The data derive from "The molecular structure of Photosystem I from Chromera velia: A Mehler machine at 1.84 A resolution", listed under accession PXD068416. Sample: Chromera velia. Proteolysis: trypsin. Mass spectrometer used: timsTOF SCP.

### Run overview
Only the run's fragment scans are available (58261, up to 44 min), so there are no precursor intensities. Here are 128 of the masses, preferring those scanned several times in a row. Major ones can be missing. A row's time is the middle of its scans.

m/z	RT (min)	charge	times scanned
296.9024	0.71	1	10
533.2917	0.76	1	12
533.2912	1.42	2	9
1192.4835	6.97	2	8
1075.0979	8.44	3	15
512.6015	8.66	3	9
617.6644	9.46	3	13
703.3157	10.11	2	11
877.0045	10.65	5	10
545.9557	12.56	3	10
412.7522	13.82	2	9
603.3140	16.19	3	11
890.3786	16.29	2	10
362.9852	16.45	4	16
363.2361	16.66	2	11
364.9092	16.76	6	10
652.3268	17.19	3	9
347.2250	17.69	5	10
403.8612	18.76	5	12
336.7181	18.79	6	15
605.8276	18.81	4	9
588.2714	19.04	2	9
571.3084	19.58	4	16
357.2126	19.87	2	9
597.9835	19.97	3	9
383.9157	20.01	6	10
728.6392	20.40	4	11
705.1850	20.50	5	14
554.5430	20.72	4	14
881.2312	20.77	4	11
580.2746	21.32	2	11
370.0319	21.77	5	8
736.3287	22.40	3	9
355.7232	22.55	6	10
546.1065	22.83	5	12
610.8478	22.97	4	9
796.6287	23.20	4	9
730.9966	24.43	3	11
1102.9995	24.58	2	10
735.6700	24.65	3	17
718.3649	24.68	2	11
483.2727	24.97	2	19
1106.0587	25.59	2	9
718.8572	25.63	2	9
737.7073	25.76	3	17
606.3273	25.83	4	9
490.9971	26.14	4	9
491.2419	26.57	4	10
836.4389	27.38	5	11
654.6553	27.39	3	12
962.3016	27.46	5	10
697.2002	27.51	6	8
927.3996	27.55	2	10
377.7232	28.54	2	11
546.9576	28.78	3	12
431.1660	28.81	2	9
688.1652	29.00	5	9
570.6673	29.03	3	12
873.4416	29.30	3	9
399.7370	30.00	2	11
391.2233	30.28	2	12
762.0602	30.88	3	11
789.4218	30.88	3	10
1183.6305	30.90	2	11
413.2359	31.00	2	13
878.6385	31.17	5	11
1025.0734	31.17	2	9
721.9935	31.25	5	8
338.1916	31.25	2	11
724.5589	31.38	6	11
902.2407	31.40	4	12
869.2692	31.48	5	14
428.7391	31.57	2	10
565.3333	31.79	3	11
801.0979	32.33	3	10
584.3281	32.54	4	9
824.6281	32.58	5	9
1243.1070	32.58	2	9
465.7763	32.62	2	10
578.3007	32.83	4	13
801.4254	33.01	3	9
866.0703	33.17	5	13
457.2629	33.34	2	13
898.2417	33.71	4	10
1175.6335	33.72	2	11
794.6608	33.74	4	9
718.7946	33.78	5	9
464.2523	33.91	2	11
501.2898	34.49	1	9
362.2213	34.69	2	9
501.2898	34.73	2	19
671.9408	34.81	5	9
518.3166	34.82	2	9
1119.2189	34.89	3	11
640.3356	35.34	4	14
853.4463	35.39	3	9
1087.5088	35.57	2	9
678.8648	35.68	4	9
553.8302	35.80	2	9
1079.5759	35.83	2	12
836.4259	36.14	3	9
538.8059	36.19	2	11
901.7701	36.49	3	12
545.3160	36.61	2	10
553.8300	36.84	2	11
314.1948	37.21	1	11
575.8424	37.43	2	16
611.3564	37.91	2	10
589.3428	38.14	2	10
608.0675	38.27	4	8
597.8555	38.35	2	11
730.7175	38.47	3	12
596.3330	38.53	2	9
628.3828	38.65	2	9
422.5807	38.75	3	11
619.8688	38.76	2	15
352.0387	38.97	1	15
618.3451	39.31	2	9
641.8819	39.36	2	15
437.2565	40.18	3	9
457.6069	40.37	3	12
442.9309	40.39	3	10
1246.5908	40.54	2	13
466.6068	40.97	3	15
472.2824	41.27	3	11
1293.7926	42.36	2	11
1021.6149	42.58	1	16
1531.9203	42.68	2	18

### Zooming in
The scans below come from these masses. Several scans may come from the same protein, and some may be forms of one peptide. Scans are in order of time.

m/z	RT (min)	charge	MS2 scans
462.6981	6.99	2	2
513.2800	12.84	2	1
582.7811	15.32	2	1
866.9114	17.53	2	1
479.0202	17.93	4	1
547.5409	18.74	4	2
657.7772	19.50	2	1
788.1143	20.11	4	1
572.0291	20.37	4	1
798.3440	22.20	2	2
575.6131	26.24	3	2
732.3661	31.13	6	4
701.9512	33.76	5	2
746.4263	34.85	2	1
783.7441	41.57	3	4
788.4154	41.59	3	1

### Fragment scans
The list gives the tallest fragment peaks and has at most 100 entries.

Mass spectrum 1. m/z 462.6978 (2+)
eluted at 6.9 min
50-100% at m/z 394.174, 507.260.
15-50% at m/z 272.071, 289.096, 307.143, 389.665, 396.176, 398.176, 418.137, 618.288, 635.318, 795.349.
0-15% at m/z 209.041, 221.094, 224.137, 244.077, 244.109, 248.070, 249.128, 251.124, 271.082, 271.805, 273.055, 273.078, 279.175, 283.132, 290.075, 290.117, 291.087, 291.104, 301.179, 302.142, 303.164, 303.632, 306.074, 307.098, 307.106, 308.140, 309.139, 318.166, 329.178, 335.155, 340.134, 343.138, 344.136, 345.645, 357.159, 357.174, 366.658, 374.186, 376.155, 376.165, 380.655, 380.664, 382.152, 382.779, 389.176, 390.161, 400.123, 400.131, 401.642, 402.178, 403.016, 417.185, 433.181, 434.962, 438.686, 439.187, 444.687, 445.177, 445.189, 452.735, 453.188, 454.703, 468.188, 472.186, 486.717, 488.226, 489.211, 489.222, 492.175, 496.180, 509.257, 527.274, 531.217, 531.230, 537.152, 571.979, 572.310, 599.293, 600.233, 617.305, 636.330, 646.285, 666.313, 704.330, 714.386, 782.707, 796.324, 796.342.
Suggested sequence: [Acetyl]-SC[Carbamidomethyl]QISC[Carbamidomethyl]K (prob. 75%) or another sequence or form (prob. 25%)
Identified fragments: 248.07 is SC[Carbamidomethyl] internal, 272.07 is b2-H2O, 289.10 is C[Carbamidomethyl]Q internal, 290.08 is b2, 290.12 is y2-NH3, 307.14 is y2, 318.17 is y5²⁺, 376.17 is y3-H2O, 389.18 is y6-H2O²⁺, 389.67 is y6-NH3²⁺, 394.17 is y3, 398.18 is y6²⁺, 400.13 is b3-H2O, 402.18 is C[Carbamidomethyl]QI internal, 418.14 is b3, 489.21 is C[Carbamidomethyl]QIS internal, 507.26 is y4, 531.22 is b4, 600.23 is b5-H2O, 617.31 is y5-H2O, 618.29 is y5-NH3, 635.32 is y5, 795.35 is y6

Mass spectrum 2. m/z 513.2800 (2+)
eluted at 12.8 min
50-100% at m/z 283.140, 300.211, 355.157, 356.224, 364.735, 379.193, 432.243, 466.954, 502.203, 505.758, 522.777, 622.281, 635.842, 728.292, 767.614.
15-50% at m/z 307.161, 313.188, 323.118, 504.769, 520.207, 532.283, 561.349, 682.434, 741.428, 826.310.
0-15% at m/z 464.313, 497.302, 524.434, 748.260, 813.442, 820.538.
Suggested sequence: no confident match

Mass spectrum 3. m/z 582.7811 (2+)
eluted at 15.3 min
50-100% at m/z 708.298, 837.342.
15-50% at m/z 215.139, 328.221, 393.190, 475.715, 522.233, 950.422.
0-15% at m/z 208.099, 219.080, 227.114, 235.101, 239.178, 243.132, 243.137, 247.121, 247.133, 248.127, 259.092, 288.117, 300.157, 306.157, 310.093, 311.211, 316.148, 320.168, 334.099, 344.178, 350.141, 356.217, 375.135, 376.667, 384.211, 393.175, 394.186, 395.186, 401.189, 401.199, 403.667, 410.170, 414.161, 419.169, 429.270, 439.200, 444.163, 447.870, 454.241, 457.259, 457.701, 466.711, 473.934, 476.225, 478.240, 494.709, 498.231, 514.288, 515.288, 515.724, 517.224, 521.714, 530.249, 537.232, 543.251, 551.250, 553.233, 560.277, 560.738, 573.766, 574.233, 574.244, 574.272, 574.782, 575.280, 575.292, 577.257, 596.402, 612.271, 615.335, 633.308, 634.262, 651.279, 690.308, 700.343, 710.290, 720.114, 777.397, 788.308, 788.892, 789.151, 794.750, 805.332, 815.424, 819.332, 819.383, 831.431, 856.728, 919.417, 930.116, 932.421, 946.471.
Suggested sequence: TLLEGEESRM (prob. 99%)
Identified fragments: 215.14 is b2, 243.13 is LE internal, 259.09 is EE internal, 300.16 is LEG internal, 306.16 is y2, 328.22 is b3, 356.22 is LLE internal, 393.19 is y3, 410.17 is y7-H2O²⁺, 419.17 is y7²⁺, 429.27 is a4, 457.26 is b4, 466.71 is y8-H2O²⁺, 475.72 is y8²⁺, 514.29 is b5, 522.23 is y4, 573.77 is precursor-H2O²⁺, 574.27 is precursor-NH3²⁺, 634.26 is y5-NH3, 651.28 is y5, 708.30 is y6, 819.33 is y7-H2O, 837.34 is y7, 932.42 is y8-H2O, 950.42 is y8

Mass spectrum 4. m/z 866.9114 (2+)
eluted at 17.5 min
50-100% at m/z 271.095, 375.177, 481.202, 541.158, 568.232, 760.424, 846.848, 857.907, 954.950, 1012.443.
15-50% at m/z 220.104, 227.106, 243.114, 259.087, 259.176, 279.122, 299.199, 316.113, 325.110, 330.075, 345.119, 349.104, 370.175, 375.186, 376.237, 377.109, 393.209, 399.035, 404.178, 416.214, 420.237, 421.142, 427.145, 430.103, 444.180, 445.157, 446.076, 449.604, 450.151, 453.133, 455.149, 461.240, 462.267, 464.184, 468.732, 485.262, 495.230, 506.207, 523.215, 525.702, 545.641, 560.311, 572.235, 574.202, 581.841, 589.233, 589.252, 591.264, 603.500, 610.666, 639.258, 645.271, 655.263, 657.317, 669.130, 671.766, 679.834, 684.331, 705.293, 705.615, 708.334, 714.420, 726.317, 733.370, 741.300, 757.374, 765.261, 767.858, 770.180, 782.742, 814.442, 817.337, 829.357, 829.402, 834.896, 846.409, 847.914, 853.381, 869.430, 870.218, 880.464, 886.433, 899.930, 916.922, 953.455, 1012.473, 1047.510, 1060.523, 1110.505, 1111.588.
Suggested sequence: ISSSKGSLGGGFSSGGFSGG (prob. 65%) or another sequence or form (prob. 35%)
Identified fragments: 375.19 is b4, 481.20 is y6, 485.26 is b5-H2O, 560.31 is b6, 568.23 is y7, 655.26 is y8, 679.83 is y16²⁺, 757.37 is b17²⁺, 760.42 is b8, 829.40 is b19²⁺, 857.91 is precursor-H2O²⁺, 1060.52 is b12-H2O

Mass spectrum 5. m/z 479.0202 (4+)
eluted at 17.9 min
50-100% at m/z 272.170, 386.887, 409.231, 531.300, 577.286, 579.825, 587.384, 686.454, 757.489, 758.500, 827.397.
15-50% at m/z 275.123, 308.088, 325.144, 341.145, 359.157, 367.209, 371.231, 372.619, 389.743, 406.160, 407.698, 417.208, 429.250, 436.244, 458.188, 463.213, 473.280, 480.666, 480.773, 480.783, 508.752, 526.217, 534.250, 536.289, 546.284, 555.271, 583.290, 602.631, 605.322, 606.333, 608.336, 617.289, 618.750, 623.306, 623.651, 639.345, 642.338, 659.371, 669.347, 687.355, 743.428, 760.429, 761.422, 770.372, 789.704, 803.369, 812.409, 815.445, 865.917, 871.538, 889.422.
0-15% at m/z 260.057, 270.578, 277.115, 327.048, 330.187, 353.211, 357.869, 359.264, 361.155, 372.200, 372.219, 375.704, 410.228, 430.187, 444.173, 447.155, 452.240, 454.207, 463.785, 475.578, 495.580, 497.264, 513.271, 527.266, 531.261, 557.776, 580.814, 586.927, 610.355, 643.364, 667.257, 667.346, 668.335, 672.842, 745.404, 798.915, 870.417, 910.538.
Suggested sequence: VIAPSSSLPTSLTIHHPR (prob. 99%)
Identified fragments: 272.17 is y2, 330.19 is y5²⁺, 359.16 is PSSS internal, 372.20 is y6-NH3²⁺, 386.89 is y10³⁺, 409.23 is y3, 480.77 is y8²⁺, 531.30 is y9²⁺, 546.28 is y4, 579.83 is y10²⁺, 642.34 is b7, 659.37 is y5, 760.43 is y6, 815.45 is y15²⁺

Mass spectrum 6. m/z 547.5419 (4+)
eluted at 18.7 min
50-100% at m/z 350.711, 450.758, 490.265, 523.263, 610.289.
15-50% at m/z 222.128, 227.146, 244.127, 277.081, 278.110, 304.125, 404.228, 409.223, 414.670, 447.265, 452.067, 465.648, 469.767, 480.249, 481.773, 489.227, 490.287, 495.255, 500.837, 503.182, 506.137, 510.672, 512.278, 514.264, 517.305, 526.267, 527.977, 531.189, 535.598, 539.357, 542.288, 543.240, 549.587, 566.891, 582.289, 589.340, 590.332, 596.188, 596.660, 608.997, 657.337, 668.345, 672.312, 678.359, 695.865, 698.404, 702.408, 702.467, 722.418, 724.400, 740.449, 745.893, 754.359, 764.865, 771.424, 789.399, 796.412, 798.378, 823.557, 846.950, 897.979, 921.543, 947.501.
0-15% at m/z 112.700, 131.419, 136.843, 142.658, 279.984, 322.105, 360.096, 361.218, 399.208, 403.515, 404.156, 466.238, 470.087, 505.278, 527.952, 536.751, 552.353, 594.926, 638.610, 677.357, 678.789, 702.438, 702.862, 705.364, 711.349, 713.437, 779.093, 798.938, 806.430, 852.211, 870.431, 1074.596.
Suggested sequence: SLYNLGGSKRISISTSGGSFR (prob. 90%)
Identified fragments: 409.22 is y3, 466.24 is y4, 523.26 is y5, 610.29 is y6, 698.40 is y13²⁺, 705.36 is b7, 711.35 is y7, 798.38 is y8, 798.94 is y16²⁺, 846.95 is y17-NH3²⁺

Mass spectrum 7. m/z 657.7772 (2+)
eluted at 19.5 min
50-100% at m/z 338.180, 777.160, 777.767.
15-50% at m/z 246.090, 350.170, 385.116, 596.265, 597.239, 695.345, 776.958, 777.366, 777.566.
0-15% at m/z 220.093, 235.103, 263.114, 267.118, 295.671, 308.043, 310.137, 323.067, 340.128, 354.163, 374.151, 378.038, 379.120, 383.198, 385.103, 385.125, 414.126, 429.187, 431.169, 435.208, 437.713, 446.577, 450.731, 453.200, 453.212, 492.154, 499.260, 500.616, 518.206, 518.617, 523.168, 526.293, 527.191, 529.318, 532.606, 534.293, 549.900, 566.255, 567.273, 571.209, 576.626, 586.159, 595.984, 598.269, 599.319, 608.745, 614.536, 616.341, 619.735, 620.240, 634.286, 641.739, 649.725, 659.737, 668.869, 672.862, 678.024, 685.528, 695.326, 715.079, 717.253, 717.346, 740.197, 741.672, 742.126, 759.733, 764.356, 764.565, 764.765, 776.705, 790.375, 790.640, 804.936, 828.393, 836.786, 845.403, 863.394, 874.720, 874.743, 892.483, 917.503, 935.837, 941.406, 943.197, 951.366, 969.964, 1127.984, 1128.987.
Suggested sequence: NMQDMVE[Methyl]DYR (prob. 40%) or another sequence or form (prob. 60%)
Identified fragments: 246.09 is b2, 338.18 is y2, 374.15 is b3, 453.21 is y3, 596.27 is y4, 695.33 is y5, 941.41 is y7

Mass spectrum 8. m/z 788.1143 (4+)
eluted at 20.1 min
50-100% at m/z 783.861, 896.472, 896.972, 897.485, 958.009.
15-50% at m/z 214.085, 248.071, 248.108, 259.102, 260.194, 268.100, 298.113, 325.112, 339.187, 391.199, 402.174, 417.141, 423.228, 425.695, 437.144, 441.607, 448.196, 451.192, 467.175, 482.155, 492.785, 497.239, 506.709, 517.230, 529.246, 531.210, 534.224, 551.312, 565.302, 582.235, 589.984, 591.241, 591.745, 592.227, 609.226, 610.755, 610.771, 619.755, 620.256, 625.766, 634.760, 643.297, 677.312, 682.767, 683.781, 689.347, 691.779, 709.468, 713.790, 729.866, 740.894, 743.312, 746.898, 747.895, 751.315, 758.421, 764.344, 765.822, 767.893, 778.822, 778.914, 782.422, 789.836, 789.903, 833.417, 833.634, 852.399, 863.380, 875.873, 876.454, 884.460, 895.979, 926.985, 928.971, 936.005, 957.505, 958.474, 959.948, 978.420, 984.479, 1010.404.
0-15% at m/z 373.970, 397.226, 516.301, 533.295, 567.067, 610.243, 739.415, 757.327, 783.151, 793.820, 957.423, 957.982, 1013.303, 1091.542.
Suggested sequence: SGGGGGRFSSC[Carbamidomethyl]GGGGGSFGAGGGFGSRSLVNLGGSK (prob. 90%)
Identified fragments: 259.10 is b4, 298.11 is b5-H2O, 425.70 is b10²⁺, 529.25 is b7, 534.22 is b12²⁺, 582.24 is b14-H2O²⁺, 589.98 is y19³⁺, 591.24 is b14²⁺, 610.76 is b15-H2O²⁺, 619.76 is b15²⁺, 620.26 is b15²⁺ isotope, 682.77 is b17-H2O²⁺, 691.78 is b17²⁺, 746.90 is y16²⁺, 782.42 is y17²⁺, 783.86 is precursor-NH3⁴⁺, 793.82 is b19²⁺, 884.46 is y19²⁺, 1010.40 is b11

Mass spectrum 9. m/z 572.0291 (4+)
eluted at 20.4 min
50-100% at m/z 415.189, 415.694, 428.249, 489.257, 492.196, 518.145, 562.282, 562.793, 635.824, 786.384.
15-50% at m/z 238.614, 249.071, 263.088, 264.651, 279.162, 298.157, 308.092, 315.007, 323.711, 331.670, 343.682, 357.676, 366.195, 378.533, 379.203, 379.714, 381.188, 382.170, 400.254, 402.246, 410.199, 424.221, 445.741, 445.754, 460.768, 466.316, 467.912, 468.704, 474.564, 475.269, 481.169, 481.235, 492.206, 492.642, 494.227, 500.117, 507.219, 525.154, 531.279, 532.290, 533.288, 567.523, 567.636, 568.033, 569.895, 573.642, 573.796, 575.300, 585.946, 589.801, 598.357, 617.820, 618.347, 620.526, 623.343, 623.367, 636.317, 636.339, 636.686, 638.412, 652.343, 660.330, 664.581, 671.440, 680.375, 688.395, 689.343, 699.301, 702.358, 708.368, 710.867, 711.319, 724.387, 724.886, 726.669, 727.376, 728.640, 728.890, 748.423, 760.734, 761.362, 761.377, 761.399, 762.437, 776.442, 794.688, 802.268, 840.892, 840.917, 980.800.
Suggested sequence: NRKDAEDWFFSKTEELNR (prob. 90%)
Identified fragments: 357.68 is b6²⁺, 381.19 is y6²⁺, 402.25 is y3, 415.19 is b7²⁺, 424.22 is y10³⁺, 531.28 is y4, 562.28 is y9²⁺, 567.52 is precursor-H2O⁴⁺, 635.82 is y10²⁺, 660.33 is y5, 761.38 is y6, 786.38 is y12²⁺

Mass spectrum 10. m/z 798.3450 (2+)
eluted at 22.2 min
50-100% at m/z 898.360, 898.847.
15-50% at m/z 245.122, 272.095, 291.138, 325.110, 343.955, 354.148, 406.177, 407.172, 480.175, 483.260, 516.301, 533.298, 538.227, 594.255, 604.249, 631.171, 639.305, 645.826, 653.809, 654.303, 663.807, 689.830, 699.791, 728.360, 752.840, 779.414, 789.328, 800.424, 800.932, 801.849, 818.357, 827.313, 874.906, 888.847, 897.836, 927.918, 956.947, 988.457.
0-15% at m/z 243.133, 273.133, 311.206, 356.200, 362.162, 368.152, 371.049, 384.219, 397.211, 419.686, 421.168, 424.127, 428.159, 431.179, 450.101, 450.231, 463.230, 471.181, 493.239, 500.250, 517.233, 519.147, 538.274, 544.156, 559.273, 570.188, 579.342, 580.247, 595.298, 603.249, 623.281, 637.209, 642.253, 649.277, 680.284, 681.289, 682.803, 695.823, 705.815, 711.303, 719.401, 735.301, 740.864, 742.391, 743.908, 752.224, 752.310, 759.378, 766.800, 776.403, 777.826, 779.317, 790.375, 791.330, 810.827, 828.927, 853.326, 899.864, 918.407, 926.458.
Suggested sequence: unidentified

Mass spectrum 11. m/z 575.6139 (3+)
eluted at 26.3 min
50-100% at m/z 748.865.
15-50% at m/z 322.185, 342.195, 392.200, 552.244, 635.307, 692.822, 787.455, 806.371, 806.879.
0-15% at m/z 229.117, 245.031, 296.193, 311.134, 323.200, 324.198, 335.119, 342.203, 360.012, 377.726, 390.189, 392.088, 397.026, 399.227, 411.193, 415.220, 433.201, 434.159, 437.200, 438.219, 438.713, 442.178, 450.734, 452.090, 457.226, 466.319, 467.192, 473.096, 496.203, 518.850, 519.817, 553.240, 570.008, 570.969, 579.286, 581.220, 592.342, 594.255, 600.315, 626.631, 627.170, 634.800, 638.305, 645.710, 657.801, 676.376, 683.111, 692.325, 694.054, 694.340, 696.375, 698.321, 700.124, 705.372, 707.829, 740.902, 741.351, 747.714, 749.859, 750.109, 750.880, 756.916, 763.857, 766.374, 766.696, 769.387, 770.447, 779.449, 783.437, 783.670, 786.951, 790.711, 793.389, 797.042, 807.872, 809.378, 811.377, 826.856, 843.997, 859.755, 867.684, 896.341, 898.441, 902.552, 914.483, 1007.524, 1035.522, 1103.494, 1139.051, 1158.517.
Suggested sequence: LDIDNTRMTLDDFR (prob. 99%)
Identified fragments: 229.12 is b2, 322.19 is y2, 324.20 is b3-H2O, 342.20 is b3, 457.23 is b4, 552.24 is y4, 634.80 is y10²⁺, 692.33 is y11²⁺, 748.87 is y12²⁺, 766.37 is y6, 806.37 is y13²⁺, 806.88 is y13²⁺ isotope, 1035.52 is y8-H2O

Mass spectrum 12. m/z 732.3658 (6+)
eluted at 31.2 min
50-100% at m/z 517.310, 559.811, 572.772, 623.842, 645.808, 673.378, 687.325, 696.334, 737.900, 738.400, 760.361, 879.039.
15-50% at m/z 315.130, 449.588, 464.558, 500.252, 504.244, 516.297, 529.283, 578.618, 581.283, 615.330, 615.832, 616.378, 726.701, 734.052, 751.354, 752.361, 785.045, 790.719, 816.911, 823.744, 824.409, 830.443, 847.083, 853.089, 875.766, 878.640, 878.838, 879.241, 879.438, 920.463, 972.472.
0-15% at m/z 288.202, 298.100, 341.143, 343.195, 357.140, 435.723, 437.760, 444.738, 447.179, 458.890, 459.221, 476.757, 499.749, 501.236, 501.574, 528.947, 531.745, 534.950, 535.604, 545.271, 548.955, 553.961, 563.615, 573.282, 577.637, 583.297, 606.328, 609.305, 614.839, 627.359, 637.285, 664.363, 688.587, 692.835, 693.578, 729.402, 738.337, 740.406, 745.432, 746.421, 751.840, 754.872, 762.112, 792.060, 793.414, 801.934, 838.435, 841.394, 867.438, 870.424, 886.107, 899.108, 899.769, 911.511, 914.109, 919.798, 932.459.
Suggested sequence: NRKDIENQYETQITQIEHEVSSSGQEVQSSAKEVTQLR (prob. 99%)
Identified fragments: 288.20 is y2, 315.13 is GQE internal, 435.72 is b7²⁺, 464.56 is b11³⁺, 499.75 is b8²⁺, 516.30 is y9²⁺, 517.31 is y4, 534.95 is y14³⁺, 553.96 is y15³⁺, 559.81 is y10²⁺, 572.77 is b9-NH3²⁺, 578.62 is b14³⁺, 581.28 is b9²⁺, 614.84 is y11-H2O²⁺, 615.33 is y11-NH3²⁺, 615.83 is y11-NH3²⁺ isotope, 616.38 is y5, 623.84 is y11²⁺, 627.36 is b5, 637.29 is b10-NH3²⁺, 645.81 is b10²⁺, 664.36 is y12-H2O²⁺, 673.38 is y12²⁺, 687.33 is b11-H2O²⁺, 696.33 is b11²⁺, 737.90 is y13²⁺, 738.40 is b6-H2O, 745.43 is y6, 751.35 is b12-H2O²⁺, 751.84 is b12-NH3²⁺, 760.36 is b12²⁺, 790.72 is b19³⁺, 793.41 is y14-NH3²⁺, 801.93 is y14²⁺, 816.91 is b13²⁺, 823.74 is b20³⁺, 830.44 is y15²⁺, 867.44 is b14²⁺, 878.64 is precursor⁵⁺, 878.84 is precursor⁵⁺ isotope, 879.04 is precursor⁵⁺ 2nd isotope, 879.24 is precursor⁵⁺ 3rd isotope, 886.11 is y24³⁺, 919.80 is y25³⁺, 972.47 is b25³⁺

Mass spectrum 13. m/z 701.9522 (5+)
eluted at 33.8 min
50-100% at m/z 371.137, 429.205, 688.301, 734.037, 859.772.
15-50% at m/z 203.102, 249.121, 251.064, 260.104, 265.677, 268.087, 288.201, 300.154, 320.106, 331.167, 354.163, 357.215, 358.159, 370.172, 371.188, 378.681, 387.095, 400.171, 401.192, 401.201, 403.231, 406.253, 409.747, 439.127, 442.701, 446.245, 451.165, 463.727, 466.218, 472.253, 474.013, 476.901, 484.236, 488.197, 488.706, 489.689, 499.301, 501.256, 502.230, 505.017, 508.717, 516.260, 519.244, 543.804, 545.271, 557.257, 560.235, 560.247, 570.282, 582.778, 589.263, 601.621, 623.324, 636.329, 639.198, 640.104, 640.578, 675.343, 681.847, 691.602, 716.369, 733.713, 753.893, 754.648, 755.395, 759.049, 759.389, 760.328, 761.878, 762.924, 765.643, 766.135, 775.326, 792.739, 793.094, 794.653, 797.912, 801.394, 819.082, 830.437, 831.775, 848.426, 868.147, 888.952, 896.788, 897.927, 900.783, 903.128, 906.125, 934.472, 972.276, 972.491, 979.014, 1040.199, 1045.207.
Suggested sequence: ADLEMQIESLTEELAYLKKNHEEEMKDLR (prob. 45%) or another sequence or form (prob. 55%)
Identified fragments: 288.20 is y2, 300.15 is b3, 401.20 is a4, 403.23 is y3, 429.21 is b4, 476.90 is y11³⁺, 560.24 is b5, 688.30 is b6, 759.05 is y18³⁺, 759.39 is y18³⁺ isotope, 792.74 is y19³⁺, 801.39 is b7, 830.44 is y20³⁺

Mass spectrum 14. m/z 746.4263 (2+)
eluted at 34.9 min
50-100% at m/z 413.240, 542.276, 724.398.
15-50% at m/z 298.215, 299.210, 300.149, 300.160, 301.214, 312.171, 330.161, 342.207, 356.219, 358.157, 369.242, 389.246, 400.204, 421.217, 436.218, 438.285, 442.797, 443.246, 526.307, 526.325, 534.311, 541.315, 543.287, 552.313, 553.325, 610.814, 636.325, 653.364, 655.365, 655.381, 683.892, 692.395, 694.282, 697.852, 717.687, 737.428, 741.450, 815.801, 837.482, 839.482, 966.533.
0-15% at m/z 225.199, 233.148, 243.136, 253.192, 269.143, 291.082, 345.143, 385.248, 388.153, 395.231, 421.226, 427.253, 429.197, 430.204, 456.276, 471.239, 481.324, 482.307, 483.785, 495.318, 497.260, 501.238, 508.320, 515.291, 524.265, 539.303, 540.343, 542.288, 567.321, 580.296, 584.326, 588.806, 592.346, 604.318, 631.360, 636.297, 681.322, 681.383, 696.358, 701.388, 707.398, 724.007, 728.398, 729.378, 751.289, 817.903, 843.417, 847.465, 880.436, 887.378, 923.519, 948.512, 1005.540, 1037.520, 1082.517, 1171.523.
Suggested sequence: LALDLEIATYRTL (prob. 99%)
Identified fragments: 233.15 is y2, 298.22 is b3, 356.22 is LEI internal, 389.25 is y3, 395.23 is b4-H2O, 413.24 is b4, 421.22 is TYR internal, 427.25 is LEIA internal, 508.32 is b5-H2O, 526.33 is b5, 534.31 is y4-H2O, 552.31 is y4, 588.81 is y10-H2O²⁺, 636.33 is y5-NH3, 653.36 is y5, 655.37 is b6, 724.40 is y6, 737.43 is precursor-H2O²⁺, 837.48 is y7, 839.48 is b8, 948.51 is y8-H2O, 966.53 is y8

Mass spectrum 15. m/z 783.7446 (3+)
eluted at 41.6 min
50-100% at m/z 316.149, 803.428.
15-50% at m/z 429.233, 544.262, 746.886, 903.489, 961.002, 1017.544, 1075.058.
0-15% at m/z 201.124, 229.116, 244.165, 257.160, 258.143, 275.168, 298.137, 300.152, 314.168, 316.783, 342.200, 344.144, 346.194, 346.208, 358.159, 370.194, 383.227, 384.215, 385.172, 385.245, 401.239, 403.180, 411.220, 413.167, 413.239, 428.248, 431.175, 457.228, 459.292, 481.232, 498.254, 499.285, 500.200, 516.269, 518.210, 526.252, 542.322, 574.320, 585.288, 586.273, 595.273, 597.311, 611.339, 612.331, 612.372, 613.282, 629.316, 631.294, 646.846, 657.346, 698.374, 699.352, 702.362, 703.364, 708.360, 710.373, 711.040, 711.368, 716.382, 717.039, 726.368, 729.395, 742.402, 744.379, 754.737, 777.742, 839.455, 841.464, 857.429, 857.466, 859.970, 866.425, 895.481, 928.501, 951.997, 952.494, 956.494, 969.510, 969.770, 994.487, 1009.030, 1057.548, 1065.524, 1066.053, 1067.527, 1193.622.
Suggested sequence: SLDLDSIIAEVKAQYEDIAQK (prob. 99%)
Identified fragments: 201.12 is b2, 229.12 is LD internal, 257.16 is y2-H2O, 258.14 is y2-NH3, 275.17 is y2, 298.14 is b3-H2O, 316.15 is b3, 342.20 is LDL internal, 344.14 is DLD internal, 346.21 is y3, 358.16 is EDI internal, 385.25 is SIIA internal, 401.24 is a4, 411.22 is b4-H2O, 413.24 is IAEV internal, 428.25 is AEVK internal, 429.23 is b4, 431.18 is DLDS internal, 457.23 is LDLD internal, 459.29 is y4, 516.27 is a5, 526.25 is b5-H2O, 544.26 is b5, 574.32 is y5, 597.31 is y10²⁺, 613.28 is b6-H2O, 631.29 is b6, 646.85 is y11²⁺, 702.36 is y12-H2O²⁺, 703.36 is y6, 711.37 is y12²⁺, 716.38 is a7, 717.04 is y19³⁺, 726.37 is b7-H2O, 742.40 is b14²⁺, 744.38 is b7, 746.89 is y13²⁺, 754.74 is y20³⁺, 777.74 is precursor-H2O³⁺, 803.43 is y14²⁺, 839.46 is b8-H2O, 857.47 is b8, 859.97 is y15²⁺, 866.43 is y7, 903.49 is y16²⁺, 928.50 is b9, 952.00 is y17-H2O²⁺, 952.49 is y17-NH3²⁺, 961.00 is y17²⁺, 994.49 is y8, 1009.03 is y18-NH3²⁺, 1017.54 is y18²⁺, 1057.55 is b10, 1065.52 is y9, 1066.05 is y19-H2O²⁺, 1075.06 is y19²⁺, 1193.62 is y10

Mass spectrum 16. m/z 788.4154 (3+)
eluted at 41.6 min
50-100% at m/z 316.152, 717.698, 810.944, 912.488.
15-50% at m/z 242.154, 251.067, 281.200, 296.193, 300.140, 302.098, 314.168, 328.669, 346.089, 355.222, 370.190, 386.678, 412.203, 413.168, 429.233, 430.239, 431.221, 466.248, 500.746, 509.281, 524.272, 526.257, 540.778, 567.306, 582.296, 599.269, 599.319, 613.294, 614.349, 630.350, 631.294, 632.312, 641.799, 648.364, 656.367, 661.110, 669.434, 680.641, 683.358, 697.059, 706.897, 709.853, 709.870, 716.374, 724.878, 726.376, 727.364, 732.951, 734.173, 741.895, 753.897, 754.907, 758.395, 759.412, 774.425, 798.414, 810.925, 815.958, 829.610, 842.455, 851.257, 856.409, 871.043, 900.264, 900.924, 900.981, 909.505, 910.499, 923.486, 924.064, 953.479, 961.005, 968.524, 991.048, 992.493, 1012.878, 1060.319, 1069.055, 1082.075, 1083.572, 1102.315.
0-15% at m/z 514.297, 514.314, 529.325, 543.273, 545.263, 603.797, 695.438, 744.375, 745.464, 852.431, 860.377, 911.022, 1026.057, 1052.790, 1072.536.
Suggested sequence: SLDLDSIIAEVKAQYE[Methyl]DIAQK (prob. 15%) or SLDLDSIIAE[Methyl]VKAQYEDIAQK (prob. 15%) or SLDLDSIIAEVKAQYED[Methyl]IAQK (prob. 5%) or another sequence or form (prob. 65%)
Localization is not certain.
Identified fragments (first sequence): 316.15 is b3, 429.23 is b4, 526.26 is b5-H2O, 613.29 is b6-H2O, 631.29 is b6, 709.85 is y12-NH3²⁺, 726.38 is b7-H2O, 744.38 is b7, 753.90 is y13²⁺, 759.41 is y20³⁺, 910.50 is y16²⁺, 1082.08 is y19²⁺

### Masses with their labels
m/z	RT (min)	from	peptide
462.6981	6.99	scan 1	[Acetyl]-SC[Carbamidomethyl]QISC[Carbamidomethyl]K (uncertain)
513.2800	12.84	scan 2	not assigned
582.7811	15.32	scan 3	TLLEGEESRM
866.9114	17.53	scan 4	ISSSKGSLGGGFSSGGFSGG (uncertain)
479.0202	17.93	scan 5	VIAPSSSLPTSLTIHHPR
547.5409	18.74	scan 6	SLYNLGGSKRISISTSGGSFR
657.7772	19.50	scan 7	NMQDMVE[Methyl]DYR (only a guess)
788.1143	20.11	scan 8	SGGGGGRFSSC[Carbamidomethyl]GGGGGSFGAGGGFGSRSLVNLGGSK
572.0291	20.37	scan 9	NRKDAEDWFFSKTEELNR
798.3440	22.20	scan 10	not assigned
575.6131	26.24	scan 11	LDIDNTRMTLDDFR
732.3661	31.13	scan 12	NRKDIENQYETQITQIEHEVSSSGQEVQSSAKEVTQLR
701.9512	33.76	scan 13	ADLEMQIESLTEELAYLKKNHEEEMKDLR (only a guess)
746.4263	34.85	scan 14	LALDLEIATYRTL
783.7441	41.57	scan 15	SLDLDSIIAEVKAQYEDIAQK
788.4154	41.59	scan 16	SLDLDSIIAEVKAQYE[Methyl]DIAQK (only a guess)